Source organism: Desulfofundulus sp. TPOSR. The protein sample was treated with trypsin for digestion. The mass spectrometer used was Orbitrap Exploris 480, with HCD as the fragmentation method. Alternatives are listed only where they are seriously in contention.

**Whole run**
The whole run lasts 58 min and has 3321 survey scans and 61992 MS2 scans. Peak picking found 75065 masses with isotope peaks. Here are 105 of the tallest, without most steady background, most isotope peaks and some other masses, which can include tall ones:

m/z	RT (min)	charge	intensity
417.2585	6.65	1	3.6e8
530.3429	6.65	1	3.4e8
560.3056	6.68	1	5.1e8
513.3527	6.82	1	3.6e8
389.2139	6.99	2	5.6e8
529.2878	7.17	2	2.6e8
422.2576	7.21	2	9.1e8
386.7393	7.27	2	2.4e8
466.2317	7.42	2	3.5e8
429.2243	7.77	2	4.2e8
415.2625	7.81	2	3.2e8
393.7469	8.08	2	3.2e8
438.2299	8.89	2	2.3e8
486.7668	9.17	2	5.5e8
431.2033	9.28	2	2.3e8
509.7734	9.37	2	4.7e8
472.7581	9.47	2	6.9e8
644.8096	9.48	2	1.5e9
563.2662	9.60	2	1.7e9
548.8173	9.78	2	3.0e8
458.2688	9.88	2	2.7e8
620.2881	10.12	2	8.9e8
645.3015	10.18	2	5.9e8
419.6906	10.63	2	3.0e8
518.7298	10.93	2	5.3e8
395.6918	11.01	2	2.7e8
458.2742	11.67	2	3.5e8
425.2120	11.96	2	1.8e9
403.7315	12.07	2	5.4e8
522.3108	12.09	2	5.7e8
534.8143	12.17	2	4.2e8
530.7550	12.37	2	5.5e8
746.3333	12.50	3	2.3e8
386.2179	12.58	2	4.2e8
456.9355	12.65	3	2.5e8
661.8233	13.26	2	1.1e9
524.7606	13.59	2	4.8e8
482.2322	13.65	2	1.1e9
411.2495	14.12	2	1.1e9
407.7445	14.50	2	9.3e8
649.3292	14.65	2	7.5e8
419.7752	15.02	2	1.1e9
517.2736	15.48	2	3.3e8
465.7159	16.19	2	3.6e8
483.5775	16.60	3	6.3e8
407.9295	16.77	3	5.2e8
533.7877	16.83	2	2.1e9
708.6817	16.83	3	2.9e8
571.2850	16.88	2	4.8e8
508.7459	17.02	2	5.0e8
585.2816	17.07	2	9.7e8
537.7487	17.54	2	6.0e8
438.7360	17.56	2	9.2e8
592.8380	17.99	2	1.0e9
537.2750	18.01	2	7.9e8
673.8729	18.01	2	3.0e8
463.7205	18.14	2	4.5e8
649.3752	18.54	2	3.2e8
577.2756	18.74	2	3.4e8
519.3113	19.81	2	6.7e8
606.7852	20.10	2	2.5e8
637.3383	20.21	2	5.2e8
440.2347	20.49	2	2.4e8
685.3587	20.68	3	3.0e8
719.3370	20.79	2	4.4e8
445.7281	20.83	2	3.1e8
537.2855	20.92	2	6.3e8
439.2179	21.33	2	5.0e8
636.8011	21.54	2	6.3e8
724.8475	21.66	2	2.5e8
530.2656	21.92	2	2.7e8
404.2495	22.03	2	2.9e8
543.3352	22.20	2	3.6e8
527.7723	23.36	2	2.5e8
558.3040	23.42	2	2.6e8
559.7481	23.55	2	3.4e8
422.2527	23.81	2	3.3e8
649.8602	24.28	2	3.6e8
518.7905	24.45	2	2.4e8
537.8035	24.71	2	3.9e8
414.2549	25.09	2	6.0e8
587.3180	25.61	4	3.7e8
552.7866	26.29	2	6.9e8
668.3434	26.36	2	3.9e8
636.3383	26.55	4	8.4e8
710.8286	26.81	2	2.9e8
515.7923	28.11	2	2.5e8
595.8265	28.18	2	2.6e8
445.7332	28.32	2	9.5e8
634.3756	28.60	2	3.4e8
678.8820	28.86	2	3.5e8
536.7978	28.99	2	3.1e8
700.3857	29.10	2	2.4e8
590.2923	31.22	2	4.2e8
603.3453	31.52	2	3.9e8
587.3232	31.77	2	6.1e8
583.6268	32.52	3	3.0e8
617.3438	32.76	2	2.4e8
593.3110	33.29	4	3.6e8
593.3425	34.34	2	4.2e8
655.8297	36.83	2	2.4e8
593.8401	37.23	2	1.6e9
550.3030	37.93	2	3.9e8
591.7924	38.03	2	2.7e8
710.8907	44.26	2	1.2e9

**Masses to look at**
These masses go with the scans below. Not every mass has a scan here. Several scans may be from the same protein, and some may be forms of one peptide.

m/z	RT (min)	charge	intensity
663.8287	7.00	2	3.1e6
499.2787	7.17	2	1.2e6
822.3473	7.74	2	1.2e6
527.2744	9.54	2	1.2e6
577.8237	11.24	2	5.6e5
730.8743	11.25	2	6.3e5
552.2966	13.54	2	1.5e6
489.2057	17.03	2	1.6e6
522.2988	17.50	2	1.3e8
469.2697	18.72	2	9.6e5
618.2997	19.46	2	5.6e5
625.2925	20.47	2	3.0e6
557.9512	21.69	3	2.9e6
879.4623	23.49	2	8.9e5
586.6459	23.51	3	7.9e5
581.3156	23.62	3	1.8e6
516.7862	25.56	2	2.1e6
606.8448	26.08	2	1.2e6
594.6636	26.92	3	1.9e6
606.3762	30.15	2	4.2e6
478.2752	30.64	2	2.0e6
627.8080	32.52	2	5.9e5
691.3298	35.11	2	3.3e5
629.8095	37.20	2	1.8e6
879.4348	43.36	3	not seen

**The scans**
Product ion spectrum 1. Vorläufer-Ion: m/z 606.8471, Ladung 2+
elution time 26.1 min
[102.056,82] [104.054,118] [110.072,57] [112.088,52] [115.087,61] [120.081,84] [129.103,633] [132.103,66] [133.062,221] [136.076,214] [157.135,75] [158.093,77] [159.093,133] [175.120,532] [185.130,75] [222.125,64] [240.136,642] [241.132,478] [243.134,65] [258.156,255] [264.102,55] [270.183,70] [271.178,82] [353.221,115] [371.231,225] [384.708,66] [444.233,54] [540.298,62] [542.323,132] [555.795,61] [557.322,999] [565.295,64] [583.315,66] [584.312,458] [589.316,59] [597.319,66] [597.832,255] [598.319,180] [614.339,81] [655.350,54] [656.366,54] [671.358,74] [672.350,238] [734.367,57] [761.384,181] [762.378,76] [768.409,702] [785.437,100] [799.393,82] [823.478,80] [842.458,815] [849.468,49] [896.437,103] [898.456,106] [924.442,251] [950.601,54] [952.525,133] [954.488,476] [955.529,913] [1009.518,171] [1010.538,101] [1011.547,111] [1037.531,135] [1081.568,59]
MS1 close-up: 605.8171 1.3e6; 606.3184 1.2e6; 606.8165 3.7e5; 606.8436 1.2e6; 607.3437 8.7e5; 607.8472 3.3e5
Likeliest peptide: EKIGLDPVWR
Chance of being right: 99%
From: DUF499 domain-containing protein (GFC01_12375, A0A6N7ISI3, Desulfofundulus thermobenzoicus)
Explained peaks:
557.32 → y4
842.46 → y7
768.41 → y6-NH3
240.14 → b2-H2O
175.12 → y1
672.35 → y5
371.23 → b3
159.09 → Imm-W
542.32 → y9 2+
353.22 → b3-H2O
785.44 → y6
102.06 → a1
158.09 → y1-NH3
384.71 → y6-NH3 2+
540.30 → y4-NH3
656.37 → b6
112.09 → Imm-R-NH3

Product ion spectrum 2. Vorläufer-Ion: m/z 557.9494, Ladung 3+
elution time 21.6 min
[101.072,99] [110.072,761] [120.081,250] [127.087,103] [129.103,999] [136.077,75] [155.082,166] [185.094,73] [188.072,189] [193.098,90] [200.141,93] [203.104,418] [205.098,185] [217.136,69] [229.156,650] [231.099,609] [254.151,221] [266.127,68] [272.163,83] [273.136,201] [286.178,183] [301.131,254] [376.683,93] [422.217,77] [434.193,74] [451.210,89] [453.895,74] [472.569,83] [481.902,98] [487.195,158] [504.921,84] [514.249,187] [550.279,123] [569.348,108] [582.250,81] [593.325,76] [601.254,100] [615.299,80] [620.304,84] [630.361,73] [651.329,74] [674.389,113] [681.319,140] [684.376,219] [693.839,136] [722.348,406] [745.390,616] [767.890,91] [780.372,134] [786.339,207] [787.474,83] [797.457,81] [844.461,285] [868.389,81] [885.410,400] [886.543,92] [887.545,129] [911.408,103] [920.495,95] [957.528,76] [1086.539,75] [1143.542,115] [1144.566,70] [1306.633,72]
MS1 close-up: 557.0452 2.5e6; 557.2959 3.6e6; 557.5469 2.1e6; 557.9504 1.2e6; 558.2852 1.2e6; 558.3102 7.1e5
Likeliest peptide: HYGEHKDKPFFGPL
Chance of being right: 99%
From: Nucleoside diphosphate kinase (ndk, A0A1M6DXY8, Desulfofundulus thermosubterraneus)
Explained peaks:
110.07 → Imm-H
229.16 → y2
722.35 → b12 2+
301.13 → b2
120.08 → Imm-F
273.14 → a2
286.18 → y3
487.20 → b4
693.84 → b11 2+
920.50 → y8
376.68 → b6 2+
767.89 → y13 2+
620.30 → b10 2+
593.33 → y10 2+
136.08 → Imm-Y
434.19 → b7 2+

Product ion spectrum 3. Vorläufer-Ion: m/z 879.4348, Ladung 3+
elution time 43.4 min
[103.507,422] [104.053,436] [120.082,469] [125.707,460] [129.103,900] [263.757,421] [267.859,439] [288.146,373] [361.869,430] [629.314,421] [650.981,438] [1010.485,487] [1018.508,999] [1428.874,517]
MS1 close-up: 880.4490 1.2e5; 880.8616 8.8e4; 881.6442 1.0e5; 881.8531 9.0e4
Likeliest peptide: KDEARQFPDAVDEVLGFDELWR with an M+1 precursor
Chance of being right: 35%
From: PAS domain S-box-containing protein (SAMN02745219_02959, A0A1M6KRZ1, Desulfofundulus thermosubterraneus), if the peptide is right
Explained peaks:
1018.51 → y17 2+
120.08 → Imm-F
629.31 → b11 2+

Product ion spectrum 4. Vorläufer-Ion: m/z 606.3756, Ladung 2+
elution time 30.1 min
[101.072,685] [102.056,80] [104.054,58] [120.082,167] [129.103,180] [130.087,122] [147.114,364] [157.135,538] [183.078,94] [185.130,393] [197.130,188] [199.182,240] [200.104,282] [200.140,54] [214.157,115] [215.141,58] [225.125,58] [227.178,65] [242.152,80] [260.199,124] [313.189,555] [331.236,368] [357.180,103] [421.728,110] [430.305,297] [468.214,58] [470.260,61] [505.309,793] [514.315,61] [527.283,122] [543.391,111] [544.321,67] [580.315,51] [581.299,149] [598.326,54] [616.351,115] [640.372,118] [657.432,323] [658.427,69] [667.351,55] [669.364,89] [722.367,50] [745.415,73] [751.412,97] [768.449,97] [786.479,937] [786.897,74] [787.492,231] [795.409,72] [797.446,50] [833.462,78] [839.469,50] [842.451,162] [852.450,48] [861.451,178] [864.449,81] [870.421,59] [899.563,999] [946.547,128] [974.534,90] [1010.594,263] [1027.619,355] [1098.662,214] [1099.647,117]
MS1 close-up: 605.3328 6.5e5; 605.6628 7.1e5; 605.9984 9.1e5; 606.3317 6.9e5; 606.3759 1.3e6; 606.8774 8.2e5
Likeliest peptide: LAQIENIVAIK
Chance of being right: 90%
Other candidates: LAQIENIVALK (5%)
I/L variants: identical fragment masses.
From: 4-hydroxy-tetrahydrodipicolinate synthase (dapA, A0A1M6B6J5, Desulfofundulus thermosubterraneus)
Explained peaks (first sequence):
899.56 → y8
786.48 → y7
505.31 → y9-H2O 2+
101.07 → Imm-Q
313.19 → b3
157.14 → a2
185.13 → b2
331.24 → y3
147.11 → y1
1027.62 → y9
657.43 → y6
430.31 → y4
200.10 → internal AQ
1010.59 → y9-NH3
1098.66 → y10
129.10 → y1-H2O
260.20 → y2
130.09 → y1-NH3
214.16 → internal QI-CO
543.39 → y5
357.18 → internal IEN
669.36 → b6
242.15 → internal QI
102.06 → Imm-E
470.26 → internal IENI
514.32 → y9 2+

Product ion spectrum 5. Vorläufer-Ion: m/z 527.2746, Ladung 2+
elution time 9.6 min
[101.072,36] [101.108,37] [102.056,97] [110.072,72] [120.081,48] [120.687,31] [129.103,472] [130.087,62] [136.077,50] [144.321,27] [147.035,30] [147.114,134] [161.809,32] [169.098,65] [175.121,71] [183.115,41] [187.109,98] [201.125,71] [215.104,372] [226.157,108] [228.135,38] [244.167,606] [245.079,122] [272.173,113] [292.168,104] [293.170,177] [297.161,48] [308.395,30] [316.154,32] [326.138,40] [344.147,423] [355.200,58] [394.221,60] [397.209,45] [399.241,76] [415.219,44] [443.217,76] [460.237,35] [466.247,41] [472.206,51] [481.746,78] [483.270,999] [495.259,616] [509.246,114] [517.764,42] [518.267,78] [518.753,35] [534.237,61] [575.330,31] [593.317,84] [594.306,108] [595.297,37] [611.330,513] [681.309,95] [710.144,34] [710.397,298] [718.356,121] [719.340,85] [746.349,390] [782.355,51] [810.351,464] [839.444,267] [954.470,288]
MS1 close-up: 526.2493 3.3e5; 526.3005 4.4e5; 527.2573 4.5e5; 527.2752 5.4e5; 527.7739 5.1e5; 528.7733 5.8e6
Likeliest peptide: VDEVQPNPR
Chance of being right: 99%
From: Chromosome partitioning protein, ParB family (SAMN02745219_00801, A0A1M6D2E4, Desulfofundulus thermosubterraneus)
Explained peaks:
483.27 → y4
611.33 → y5
344.15 → b3
215.10 → b2
710.40 → y6
954.47 → y8
839.44 → y7
245.08 → internal DE
272.17 → y2
594.31 → y5-NH3
187.11 → a2
102.06 → Imm-E
518.27 → p-H2O 2+
443.22 → b4
175.12 → y1
472.21 → internal DEVQ
415.22 → a4
466.25 → y4-NH3
326.14 → b3-H2O
228.14 → internal VQ
101.07 → Imm-Q
316.15 → a3

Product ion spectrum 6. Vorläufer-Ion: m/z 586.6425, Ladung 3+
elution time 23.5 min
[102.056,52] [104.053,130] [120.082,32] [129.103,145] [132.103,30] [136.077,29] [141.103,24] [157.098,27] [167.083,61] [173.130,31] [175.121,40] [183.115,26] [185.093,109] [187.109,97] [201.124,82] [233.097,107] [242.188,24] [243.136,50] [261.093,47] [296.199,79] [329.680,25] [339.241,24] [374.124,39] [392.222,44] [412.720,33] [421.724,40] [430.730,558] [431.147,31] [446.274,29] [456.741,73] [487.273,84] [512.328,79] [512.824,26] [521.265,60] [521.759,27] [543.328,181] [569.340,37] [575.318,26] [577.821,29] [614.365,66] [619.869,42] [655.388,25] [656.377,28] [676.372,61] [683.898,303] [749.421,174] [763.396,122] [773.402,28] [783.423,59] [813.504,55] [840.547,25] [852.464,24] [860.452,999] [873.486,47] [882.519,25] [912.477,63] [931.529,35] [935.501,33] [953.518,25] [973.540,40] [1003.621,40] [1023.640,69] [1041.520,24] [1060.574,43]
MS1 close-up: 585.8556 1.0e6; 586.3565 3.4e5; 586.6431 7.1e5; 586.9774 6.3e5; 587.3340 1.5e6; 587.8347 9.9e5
Likeliest peptide: EMMGATNPLKAAPGTIR
Chance of being right: 99%
From: Nucleoside diphosphate kinase (ndk, A0A1M6DXY8, Desulfofundulus thermosubterraneus)
Explained peaks:
683.90 → y14 2+
543.33 → y5
749.42 → y15 2+
104.05 → Imm-M
233.10 → a2
512.33 → y10 2+
1023.64 → y10
614.37 → y6
813.50 → y8
102.06 → a1
261.09 → b2
619.87 → y12 2+
175.12 → y1
374.12 → b3-H2O
569.34 → y11 2+
431.15 → b4-H2O
446.27 → y4
655.39 → y13 2+
339.24 → internal PLK

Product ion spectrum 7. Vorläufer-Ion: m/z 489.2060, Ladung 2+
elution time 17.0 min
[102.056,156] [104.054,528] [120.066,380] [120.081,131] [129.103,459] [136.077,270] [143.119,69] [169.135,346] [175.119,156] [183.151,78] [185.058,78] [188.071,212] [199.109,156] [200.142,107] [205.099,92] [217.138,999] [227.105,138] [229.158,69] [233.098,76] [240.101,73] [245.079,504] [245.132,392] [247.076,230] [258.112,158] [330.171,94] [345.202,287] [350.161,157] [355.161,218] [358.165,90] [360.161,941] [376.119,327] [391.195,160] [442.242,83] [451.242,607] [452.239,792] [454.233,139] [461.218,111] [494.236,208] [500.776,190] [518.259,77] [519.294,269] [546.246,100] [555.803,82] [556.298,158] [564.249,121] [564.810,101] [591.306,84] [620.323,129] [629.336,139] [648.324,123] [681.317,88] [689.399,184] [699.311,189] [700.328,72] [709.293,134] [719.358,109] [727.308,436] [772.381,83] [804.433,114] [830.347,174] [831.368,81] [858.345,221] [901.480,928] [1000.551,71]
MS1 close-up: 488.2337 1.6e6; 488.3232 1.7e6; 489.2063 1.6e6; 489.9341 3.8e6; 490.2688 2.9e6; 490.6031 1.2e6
Likeliest peptide: EDRYYMT
Chance of being right: 90%
From: ATP-dependent zinc metalloprotease FtsH (ftsH, A0A1M6DXY9, Desulfofundulus thermosubterraneus)
Explained peaks:
104.05 → Imm-M
245.08 → b2
727.31 → b5
120.07 → y1
136.08 → Imm-Y
858.35 → b6
699.31 → a5
102.06 → a1
709.29 → b5-H2O
564.25 → b4
358.17 → y5-H2O 2+
233.10 → y2-H2O

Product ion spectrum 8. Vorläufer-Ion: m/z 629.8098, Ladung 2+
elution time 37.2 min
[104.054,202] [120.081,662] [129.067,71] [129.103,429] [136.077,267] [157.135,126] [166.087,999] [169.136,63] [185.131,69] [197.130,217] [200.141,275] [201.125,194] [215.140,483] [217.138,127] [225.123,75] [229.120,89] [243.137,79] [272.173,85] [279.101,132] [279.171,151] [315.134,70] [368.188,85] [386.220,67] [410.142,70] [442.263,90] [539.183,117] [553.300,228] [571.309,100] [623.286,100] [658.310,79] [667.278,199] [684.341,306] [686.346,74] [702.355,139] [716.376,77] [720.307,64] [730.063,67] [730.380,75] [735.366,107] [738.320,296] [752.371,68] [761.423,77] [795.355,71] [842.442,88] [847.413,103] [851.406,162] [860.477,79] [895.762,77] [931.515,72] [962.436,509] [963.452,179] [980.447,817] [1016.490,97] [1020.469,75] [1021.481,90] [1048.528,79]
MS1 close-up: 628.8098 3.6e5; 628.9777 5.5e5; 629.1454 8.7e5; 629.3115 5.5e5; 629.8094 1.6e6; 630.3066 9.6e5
Likeliest peptide: EIAKEMYDIF
Chance of being right: 99%
From: DUF499 domain-containing protein (GFC01_12375, A0A6N7ISI3, Desulfofundulus thermobenzoicus)
Explained peaks:
166.09 → y1
980.45 → b8
120.08 → Imm-F
962.44 → b8-H2O
215.14 → a2
684.34 → b6-H2O
200.14 → internal AK
136.08 → Imm-Y
553.30 → b5-H2O
104.05 → Imm-M
201.13 → internal DI-CO
279.17 → y2
702.36 → b6
279.10 → internal YD
157.14 → internal IA-CO
539.18 → internal EMYD
847.41 → b7-H2O
571.31 → b5
1016.49 → y8
442.26 → b4
229.12 → internal DI
243.14 → b2
225.12 → b2-H2O
410.14 → internal MYD
185.13 → internal IA

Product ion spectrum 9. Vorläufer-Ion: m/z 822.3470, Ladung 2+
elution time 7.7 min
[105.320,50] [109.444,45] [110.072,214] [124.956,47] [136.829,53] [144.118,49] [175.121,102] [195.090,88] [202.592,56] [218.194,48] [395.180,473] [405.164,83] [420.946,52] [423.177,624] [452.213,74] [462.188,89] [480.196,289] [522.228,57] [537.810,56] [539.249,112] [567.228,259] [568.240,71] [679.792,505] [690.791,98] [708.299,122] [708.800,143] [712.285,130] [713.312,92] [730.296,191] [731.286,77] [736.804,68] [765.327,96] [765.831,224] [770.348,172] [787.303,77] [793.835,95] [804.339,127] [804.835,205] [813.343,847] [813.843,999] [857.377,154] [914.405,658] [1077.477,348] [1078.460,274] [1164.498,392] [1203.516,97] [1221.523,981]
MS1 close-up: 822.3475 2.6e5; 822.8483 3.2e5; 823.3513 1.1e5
Likeliest peptide: GGGGGHGSYGSGSSSGGYR
Chance of being right: 99%
From: Keratin, type II cytoskeletal 1 (KRT1, P04264, Homo sapiens) (or a close relative), a common contaminant
Explained peaks:
813.84 → p-NH3 2+
1221.52 → y13
813.34 → p-H2O 2+
914.41 → y10
423.18 → b6
679.79 → y14 2+
395.18 → a6
1164.50 → y12
1077.48 → y11
480.20 → b7
567.23 → b8
110.07 → Imm-H
730.30 → b9
770.35 → y8
857.38 → y9
708.80 → y15 2+ iso1
712.29 → b9-H2O
708.30 → y15 2+
539.25 → y5
175.12 → y1
1203.52 → y13-H2O
765.33 → y17 2+
793.84 → y18 2+
713.31 → y7
462.19 → b7-H2O
195.09 → internal GH
405.16 → b6-H2O
787.30 → b10
736.80 → y16 2+
522.23 → y5-NH3

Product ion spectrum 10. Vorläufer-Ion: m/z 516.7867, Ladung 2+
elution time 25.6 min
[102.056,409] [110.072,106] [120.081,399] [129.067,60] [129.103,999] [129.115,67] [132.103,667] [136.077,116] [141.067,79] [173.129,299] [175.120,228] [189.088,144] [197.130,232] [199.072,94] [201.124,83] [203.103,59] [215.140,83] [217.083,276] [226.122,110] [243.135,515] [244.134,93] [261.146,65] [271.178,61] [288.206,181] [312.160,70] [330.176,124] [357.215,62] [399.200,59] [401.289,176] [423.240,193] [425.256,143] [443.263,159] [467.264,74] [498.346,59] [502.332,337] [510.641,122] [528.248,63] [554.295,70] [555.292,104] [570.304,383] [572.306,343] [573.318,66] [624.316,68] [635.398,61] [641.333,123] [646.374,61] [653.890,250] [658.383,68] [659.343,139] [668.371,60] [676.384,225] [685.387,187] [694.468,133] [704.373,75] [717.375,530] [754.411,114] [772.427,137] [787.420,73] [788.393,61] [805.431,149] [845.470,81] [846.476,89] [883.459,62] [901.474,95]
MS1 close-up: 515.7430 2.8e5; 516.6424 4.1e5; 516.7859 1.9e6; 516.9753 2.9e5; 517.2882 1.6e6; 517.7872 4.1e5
Likeliest peptide: NSKIEISEL
Chance of being right: 99%
From: Keratin, type II cytoskeletal 1 (KRT1, P04264, Homo sapiens) (or a close relative), a common contaminant
Explained peaks:
132.10 → y1
243.14 → y2-H2O
102.06 → Imm-E
572.31 → b5
685.39 → b6
443.26 → b4
425.26 → b4-H2O
772.43 → b7
330.18 → b3
754.41 → b7-H2O
901.47 → b8
554.30 → b5-H2O
261.15 → y2
883.46 → b8-H2O
668.37 → b6-NH3

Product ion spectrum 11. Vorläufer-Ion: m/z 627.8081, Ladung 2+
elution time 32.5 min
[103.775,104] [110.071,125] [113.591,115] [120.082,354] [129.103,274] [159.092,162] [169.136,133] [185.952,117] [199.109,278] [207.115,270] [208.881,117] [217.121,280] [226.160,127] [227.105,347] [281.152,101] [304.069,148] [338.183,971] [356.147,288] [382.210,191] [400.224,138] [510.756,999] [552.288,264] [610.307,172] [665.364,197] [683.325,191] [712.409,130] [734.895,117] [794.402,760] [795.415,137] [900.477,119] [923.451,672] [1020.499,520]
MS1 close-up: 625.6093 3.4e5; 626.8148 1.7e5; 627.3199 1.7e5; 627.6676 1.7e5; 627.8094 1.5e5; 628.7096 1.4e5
Likeliest peptide: FSPEELVDYR
Chance of being right: 99%
From: Nucleoside diphosphate kinase (ndk, A0A1M6DXY8, Desulfofundulus thermosubterraneus)
Explained peaks:
510.76 → y8 2+
338.18 → y2
794.40 → y6
923.45 → y7
1020.50 → y8
120.08 → Imm-F
227.11 → internal PE
356.15 → internal PEE
199.11 → internal PE-CO
207.12 → a2
552.29 → y4
665.36 → y5
683.33 → internal PEELVD

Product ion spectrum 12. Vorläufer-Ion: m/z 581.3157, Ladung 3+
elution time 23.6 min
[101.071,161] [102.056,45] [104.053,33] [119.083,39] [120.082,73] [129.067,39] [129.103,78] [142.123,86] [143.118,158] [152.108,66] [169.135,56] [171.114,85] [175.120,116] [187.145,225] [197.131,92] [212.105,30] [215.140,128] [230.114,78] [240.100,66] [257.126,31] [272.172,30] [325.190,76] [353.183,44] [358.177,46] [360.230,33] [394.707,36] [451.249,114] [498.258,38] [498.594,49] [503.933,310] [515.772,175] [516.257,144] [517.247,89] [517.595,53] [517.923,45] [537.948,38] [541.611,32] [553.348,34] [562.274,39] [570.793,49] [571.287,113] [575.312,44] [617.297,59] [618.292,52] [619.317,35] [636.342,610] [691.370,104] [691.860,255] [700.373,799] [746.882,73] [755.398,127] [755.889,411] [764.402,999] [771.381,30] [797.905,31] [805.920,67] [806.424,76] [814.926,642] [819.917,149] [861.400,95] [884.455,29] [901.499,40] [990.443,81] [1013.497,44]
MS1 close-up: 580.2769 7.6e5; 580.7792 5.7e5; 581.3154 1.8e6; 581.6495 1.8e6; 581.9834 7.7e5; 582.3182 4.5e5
Likeliest peptide: LTQQLQELQEEARR
Chance of being right: 99%
From: Nucleoid-associated protein (SAMN02745219_03231, A0A1M6LSW9, Desulfofundulus thermosubterraneus)
Explained peaks:
764.40 → y12 2+
700.37 → y11 2+
814.93 → y13 2+
636.34 → y10 2+
755.89 → y12-NH3 2+
691.86 → y11-NH3 2+
187.15 → a2
515.77 → y8 2+
101.07 → Imm-Q
215.14 → b2
755.40 → y12-H2O 2+
175.12 → y1
451.25 → y7 2+
571.29 → y9-NH3 2+
691.37 → y11-H2O 2+
197.13 → b2-H2O
230.11 → internal TQ
806.42 → y13-H2O 2+ iso1
325.19 → b3-H2O
805.92 → y13-H2O 2+
570.79 → y9-H2O 2+
358.18 → internal TQQ
102.06 → Imm-E
575.31 → p-H2O 3+
901.50 → y7
394.71 → y6 2+
257.13 → internal QQ
771.38 → y6-NH3
212.11 → internal TQ-H2O

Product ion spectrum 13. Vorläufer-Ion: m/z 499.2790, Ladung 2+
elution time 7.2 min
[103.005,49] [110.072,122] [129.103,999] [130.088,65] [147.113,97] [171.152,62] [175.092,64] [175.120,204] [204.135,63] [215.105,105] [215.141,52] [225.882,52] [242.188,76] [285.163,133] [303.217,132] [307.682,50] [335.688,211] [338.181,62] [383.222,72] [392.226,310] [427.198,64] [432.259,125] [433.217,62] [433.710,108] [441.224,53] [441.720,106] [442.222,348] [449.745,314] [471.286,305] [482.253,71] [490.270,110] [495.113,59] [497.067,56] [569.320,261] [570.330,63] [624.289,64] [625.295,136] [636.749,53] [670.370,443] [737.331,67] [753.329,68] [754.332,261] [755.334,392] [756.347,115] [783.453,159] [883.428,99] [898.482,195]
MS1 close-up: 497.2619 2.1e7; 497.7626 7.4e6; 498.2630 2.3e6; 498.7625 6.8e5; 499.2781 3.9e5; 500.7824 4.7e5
Likeliest peptide: VDITHEKR
Chance of being right: 99%
From: PAS domain S-box-containing protein (SAMN02745219_02959, A0A1M6KRZ1, Desulfofundulus thermosubterraneus)
Explained peaks:
670.37 → y5
449.75 → y7 2+
392.23 → y6 2+
569.32 → y4
335.69 → y5 2+
175.12 → y1
898.48 → y7
783.45 → y6
285.16 → y4 2+
303.22 → y2
432.26 → y3
110.07 → Imm-H
490.27 → p-H2O 2+
215.11 → b2
383.22 → y6-H2O 2+
215.14 → internal IT

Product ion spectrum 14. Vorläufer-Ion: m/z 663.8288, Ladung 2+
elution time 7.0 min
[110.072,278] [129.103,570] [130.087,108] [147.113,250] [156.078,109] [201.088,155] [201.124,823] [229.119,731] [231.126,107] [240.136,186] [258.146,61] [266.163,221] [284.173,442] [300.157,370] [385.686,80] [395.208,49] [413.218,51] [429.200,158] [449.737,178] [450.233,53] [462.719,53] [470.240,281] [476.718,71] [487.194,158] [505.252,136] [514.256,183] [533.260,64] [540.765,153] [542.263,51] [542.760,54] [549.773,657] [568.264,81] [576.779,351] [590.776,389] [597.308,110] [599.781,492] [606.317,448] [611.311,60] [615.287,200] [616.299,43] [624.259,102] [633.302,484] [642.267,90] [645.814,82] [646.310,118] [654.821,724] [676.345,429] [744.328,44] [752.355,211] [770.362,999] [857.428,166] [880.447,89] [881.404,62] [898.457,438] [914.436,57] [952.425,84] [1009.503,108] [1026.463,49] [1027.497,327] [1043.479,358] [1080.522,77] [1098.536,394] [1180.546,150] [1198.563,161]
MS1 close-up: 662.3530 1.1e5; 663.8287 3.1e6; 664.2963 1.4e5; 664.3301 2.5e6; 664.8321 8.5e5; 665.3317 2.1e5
Likeliest peptide: DLAEKHYGEHK
Chance of being right: 99%
From: Nucleoside diphosphate kinase (ndk, A0A1M6DXY8, Desulfofundulus thermosubterraneus)
Explained peaks:
770.36 → y6
201.12 → a2
229.12 → b2
654.82 → p-H2O 2+
549.77 → y9 2+
129.10 → y1-H2O
633.30 → y5
606.32 → y10 2+
284.17 → y2
898.46 → y7
676.35 → b6-H2O
1098.54 → y9
590.78 → b10 2+
300.16 → b3
1043.48 → b9
1027.50 → y8
470.24 → y4
110.07 → Imm-H
147.11 → y1
266.16 → y2-H2O
752.36 → y6-H2O
615.29 → y5-H2O
240.14 → internal EK-H2O
514.26 → y8 2+
449.74 → y7 2+
857.43 → b7
487.19 → internal HYGE
429.20 → b4
201.09 → internal AE
540.77 → y9-H2O 2+
1180.55 → b10
505.25 → y8-H2O 2+
597.31 → y10-H2O 2+
130.09 → y1-NH3
880.45 → y7-H2O
385.69 → y6 2+
1080.52 → y9-H2O
258.15 → internal EK
914.44 → b8
413.22 → y3
1026.46 → b9-NH3
395.21 → y3-H2O

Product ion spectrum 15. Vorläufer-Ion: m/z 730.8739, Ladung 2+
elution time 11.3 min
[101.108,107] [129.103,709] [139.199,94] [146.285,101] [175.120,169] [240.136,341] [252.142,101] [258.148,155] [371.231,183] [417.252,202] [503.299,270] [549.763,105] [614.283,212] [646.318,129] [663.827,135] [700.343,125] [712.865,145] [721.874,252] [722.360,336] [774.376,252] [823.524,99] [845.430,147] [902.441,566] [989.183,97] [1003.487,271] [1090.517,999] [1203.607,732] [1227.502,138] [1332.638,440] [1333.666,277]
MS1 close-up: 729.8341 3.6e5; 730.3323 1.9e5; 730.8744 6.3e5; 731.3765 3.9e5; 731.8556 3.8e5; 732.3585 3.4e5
Likeliest peptide: KEISTGAQNDLER
Chance of being right: 99%
From: ATP-dependent zinc metalloprotease FtsH (ftsH, A0A1M6DXY9, Desulfofundulus thermosubterraneus)
Explained peaks:
1090.52 → y10
1203.61 → y11
902.44 → y8
1332.64 → y12
240.14 → b2-H2O
722.36 → p-NH3 2+
1003.49 → y9
721.87 → p-H2O 2+
774.38 → y6
417.25 → y3
371.23 → b3
175.12 → y1
258.15 → b2
845.43 → y7
646.32 → y5
101.11 → a1

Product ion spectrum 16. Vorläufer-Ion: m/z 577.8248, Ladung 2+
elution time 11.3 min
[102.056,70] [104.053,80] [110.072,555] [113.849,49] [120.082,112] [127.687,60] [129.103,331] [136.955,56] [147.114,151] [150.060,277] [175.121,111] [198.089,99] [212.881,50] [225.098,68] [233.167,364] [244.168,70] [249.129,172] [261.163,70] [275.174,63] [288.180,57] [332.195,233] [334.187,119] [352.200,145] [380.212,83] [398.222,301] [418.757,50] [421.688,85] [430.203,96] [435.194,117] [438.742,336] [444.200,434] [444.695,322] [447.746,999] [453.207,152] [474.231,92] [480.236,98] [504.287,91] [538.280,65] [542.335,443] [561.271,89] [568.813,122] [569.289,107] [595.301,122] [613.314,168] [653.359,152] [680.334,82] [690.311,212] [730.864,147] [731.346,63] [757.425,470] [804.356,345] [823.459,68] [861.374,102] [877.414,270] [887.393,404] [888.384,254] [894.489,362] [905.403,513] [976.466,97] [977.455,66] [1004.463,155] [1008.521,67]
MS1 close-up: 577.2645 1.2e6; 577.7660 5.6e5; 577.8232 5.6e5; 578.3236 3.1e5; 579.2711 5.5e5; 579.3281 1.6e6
Likeliest peptide: FIHSQPIGQK
Chance of being right: 99%
From: DUF499 domain-containing protein (GFC01_12375, A0A6N7ISI3, Desulfofundulus thermobenzoicus)
Explained peaks:
447.75 → y8 2+
110.07 → Imm-H
757.43 → y7
542.34 → y5
233.17 → a2
894.49 → y8
438.74 → y8-H2O 2+
129.10 → y1-H2O
398.22 → b3
332.20 → y3
613.31 → b5
653.36 → y6-NH3
147.11 → y1
595.30 → b5-H2O
568.81 → p-H2O 2+
120.08 → Imm-F
504.29 → y9 2+
380.21 → b3-H2O
261.16 → b2
225.10 → internal HS
823.46 → b7
1008.52 → b9
275.17 → y2

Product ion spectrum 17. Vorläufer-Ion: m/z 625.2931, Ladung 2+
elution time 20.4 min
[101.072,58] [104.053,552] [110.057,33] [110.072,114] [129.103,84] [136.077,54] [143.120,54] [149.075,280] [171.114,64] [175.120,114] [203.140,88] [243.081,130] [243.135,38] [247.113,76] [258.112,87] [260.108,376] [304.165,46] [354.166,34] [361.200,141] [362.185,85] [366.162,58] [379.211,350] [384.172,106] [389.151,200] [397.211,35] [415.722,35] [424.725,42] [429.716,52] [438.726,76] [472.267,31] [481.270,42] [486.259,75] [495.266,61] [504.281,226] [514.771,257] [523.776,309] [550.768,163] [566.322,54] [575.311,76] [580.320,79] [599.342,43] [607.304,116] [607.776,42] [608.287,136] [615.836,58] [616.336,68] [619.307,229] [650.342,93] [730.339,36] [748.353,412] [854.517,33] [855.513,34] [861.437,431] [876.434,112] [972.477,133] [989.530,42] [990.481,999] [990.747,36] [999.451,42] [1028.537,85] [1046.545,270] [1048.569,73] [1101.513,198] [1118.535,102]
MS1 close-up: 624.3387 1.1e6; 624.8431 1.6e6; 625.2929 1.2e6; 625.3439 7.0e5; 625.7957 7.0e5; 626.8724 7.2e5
Likeliest peptide: MQELEDSIER
Chance of being right: 99%
From: ATP-dependent zinc metalloprotease FtsH (ftsH, A0A1M6DXY9, Desulfofundulus thermosubterraneus)
Explained peaks:
990.48 → y8
104.05 → Imm-M
861.44 → y7
748.35 → y6
260.11 → b2
619.31 → y5
504.28 → y4
389.15 → b3
1101.51 → y9-NH3
550.77 → y9-H2O 2+
972.48 → y8-H2O
243.08 → b2-NH3
175.12 → y1
1118.54 → y9
258.11 → internal QE
366.16 → y6-NH3 2+
101.07 → Imm-Q
304.17 → y2
243.14 → internal EL
730.34 → y6-H2O

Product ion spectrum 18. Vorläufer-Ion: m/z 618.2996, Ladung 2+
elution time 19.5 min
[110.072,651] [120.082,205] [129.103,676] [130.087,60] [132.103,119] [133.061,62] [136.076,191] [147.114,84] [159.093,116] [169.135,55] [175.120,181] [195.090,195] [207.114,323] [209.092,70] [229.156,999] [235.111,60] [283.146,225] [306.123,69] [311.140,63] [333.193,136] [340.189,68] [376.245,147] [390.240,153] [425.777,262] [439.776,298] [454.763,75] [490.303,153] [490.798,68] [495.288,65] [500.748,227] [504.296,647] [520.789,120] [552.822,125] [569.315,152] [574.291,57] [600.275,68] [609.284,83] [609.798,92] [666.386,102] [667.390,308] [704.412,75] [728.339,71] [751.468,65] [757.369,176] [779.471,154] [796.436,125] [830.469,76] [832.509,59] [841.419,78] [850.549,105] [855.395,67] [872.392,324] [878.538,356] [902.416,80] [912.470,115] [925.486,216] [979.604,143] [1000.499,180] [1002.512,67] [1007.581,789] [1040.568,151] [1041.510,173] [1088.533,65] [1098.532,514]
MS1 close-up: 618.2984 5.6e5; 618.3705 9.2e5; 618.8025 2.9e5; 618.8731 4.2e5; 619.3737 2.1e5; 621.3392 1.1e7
Likeliest peptide: HGEALQFYDR
Chance of being right: 99%
From: Tetratricopeptide repeat-containing protein (SAMN02745219_00910, A0A1M6DH45, Desulfofundulus thermosubterraneus)
Explained peaks:
110.07 → Imm-H
1098.53 → y9
120.08 → Imm-F
195.09 → b2
136.08 → Imm-Y
175.12 → y1
1041.51 → y8
912.47 → y7
609.28 → p-H2O 2+
841.42 → y6
728.34 → y5
306.12 → b3-H2O
600.28 → y4

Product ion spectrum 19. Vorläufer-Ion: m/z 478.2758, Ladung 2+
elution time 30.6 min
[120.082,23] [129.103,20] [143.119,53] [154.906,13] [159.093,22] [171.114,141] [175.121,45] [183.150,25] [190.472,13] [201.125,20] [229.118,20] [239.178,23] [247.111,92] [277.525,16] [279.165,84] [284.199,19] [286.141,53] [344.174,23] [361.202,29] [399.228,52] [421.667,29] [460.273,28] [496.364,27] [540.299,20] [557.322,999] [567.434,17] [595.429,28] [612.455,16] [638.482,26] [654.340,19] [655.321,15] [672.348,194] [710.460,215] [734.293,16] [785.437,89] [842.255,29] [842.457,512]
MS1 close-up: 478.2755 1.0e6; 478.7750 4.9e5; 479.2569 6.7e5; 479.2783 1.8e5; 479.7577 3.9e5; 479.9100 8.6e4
Compared with scan 1, this peptide measures about 257.14 Da lighter. The peaks in common include scan 1's y1, y4, y5, y6 and y7. Moved by the same mass: scan 1's b6 to 399.23 (b4 here).
Likeliest peptide: IGLDPVWR
Chance of being right: 99%
From: DUF499 domain-containing protein (GFC01_12375, A0A6N7ISI3, Desulfofundulus thermobenzoicus)
Explained peaks:
557.32 → y4
842.46 → y7
672.35 → y5
171.11 → b2
785.44 → y6
279.17 → y4 2+
143.12 → a2
286.14 → internal GLD
399.23 → b4
175.12 → y1
361.20 → y2
460.27 → y3
344.17 → y2-NH3
159.09 → Imm-W
201.13 → internal LD-CO
540.30 → y4-NH3
229.12 → internal LD
284.20 → b3
654.34 → y5-H2O
655.32 → y5-NH3

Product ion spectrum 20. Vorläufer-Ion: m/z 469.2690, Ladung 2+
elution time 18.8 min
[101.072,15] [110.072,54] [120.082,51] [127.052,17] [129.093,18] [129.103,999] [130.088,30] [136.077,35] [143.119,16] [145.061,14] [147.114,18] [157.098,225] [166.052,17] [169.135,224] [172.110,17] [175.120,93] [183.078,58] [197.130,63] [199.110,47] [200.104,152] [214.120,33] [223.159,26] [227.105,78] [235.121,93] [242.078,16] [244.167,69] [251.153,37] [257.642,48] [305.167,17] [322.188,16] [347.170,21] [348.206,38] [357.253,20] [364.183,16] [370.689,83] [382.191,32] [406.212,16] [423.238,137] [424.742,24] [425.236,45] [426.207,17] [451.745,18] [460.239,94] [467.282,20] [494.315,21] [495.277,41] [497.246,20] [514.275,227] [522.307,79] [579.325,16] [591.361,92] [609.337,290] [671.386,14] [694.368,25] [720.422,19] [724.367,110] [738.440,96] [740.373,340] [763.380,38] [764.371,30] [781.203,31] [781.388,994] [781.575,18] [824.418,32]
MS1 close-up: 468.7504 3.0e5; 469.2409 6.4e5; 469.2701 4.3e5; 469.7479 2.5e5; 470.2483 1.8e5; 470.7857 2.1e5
Likeliest peptide: AQFPHLPK
Chance of being right: 90%
From: DUF499 domain-containing protein (GFC01_12375, A0A6N7ISI3, Desulfofundulus thermobenzoicus)
Explained peaks:
129.10 → y1-H2O
200.10 → b2
738.44 → y6
591.36 → y5
244.17 → y2
183.08 → b2-NH3
110.07 → Imm-H
120.08 → Imm-F
425.24 → y7-NH3 2+
130.09 → y1-NH3
694.37 → b6
347.17 → b3
494.32 → y4
357.25 → y3
147.11 → y1
172.11 → a2
426.21 → b4-H2O
101.07 → Imm-Q

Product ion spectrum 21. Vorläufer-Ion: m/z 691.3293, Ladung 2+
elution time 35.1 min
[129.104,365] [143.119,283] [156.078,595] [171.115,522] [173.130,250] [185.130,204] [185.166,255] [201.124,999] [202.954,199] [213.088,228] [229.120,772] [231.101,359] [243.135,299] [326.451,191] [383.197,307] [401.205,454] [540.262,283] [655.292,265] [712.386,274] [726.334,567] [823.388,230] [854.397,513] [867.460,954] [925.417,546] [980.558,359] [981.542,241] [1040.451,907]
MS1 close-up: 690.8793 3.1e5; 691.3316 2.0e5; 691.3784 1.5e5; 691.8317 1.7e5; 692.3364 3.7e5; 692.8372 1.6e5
Likeliest peptide: DLLDAQADMFSR
Chance of being right: 99%
From: 3'-5' exoribonuclease (SAMN02745219_00392, A0A1M6BCS3, Desulfofundulus thermosubterraneus)
Explained peaks:
201.12 → a2
1040.45 → y9
229.12 → b2
726.33 → y6
925.42 → y8
854.40 → y7
540.26 → y4
655.29 → y5

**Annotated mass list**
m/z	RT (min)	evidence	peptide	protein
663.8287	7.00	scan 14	DLAEKHYGEHK	ndk
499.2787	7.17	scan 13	VDITHEKR	PAS domain S-box-containing protein (A0A1M6KRZ1)
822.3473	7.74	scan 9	GGGGGHGSYGSGSSSGGYR	KRT1 of Homo sapiens (or a close relative), a contaminant
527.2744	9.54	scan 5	VDEVQPNPR	Chromosome partitioning protein, ParB family (A0A1M6D2E4)
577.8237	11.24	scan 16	FIHSQPIGQK	DUF499 domain-containing protein (A0A6N7ISI3)
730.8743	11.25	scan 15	KEISTGAQNDLER	ftsH
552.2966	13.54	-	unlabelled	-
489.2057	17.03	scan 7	EDRYYMT	ftsH
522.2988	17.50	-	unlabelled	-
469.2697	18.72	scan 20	AQFPHLPK	DUF499 domain-containing protein (A0A6N7ISI3)
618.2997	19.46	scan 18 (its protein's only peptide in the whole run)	HGEALQFYDR	Tetratricopeptide repeat-containing protein (A0A1M6DH45) (rests on one peptide)
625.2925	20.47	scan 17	MQELEDSIER	ftsH
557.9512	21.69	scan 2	HYGEHKDKPFFGPL	ndk
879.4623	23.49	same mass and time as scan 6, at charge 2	EMMGATNPLKAAPGTIR	ndk
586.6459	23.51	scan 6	EMMGATNPLKAAPGTIR	ndk
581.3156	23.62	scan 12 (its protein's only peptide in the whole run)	LTQQLQELQEEARR	Nucleoid-associated protein (A0A1M6LSW9) (rests on one peptide)
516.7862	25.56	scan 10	NSKIEISEL	KRT1 of Homo sapiens (or a close relative), a contaminant
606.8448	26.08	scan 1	EKIGLDPVWR	DUF499 domain-containing protein (A0A6N7ISI3)
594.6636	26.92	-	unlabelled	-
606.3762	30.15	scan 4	LAQIENIVAIK	dapA
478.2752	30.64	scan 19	IGLDPVWR	DUF499 domain-containing protein (A0A6N7ISI3)
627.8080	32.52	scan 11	FSPEELVDYR	ndk
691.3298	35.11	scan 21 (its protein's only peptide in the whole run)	DLLDAQADMFSR	3'-5' exoribonuclease (A0A1M6BCS3) (rests on one peptide)
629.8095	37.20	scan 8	EIAKEMYDIF	DUF499 domain-containing protein (A0A6N7ISI3)
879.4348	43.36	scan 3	KDEARQFPDAVDEVLGFDELWR with an M+1 precursor (only a guess)	PAS domain S-box-containing protein (A0A1M6KRZ1), if the peptide is right

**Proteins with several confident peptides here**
- Scans 1, 8, 16, 19 and 20: 5 peptides of DUF499 domain-containing protein (GFC01_12375, A0A6N7ISI3, Desulfofundulus thermobenzoicus). These scans cover residues 221-230, 270-279, 465-474 and 769-776 of its 1104 residues.
- Scans 2, 6, 11 and 14: 4 peptides of Nucleoside diphosphate kinase (ndk, A0A1M6DXY8, Desulfofundulus thermosubterraneus). These scans cover residues 43-61, 86-102 and 131-140 of its 149 residues.
- Scans 7, 15 and 17: 3 peptides of ATP-dependent zinc metalloprotease FtsH (ftsH, A0A1M6DXY9, Desulfofundulus thermosubterraneus). These scans cover residues 389-398, 459-465 and 488-500 of its 610 residues.
- Scans 9 and 10: 2 peptides of Keratin, type II cytoskeletal 1 (KRT1, P04264, Homo sapiens), a common contaminant. These scans cover residues 393-401 and 570-588 of its 644 residues.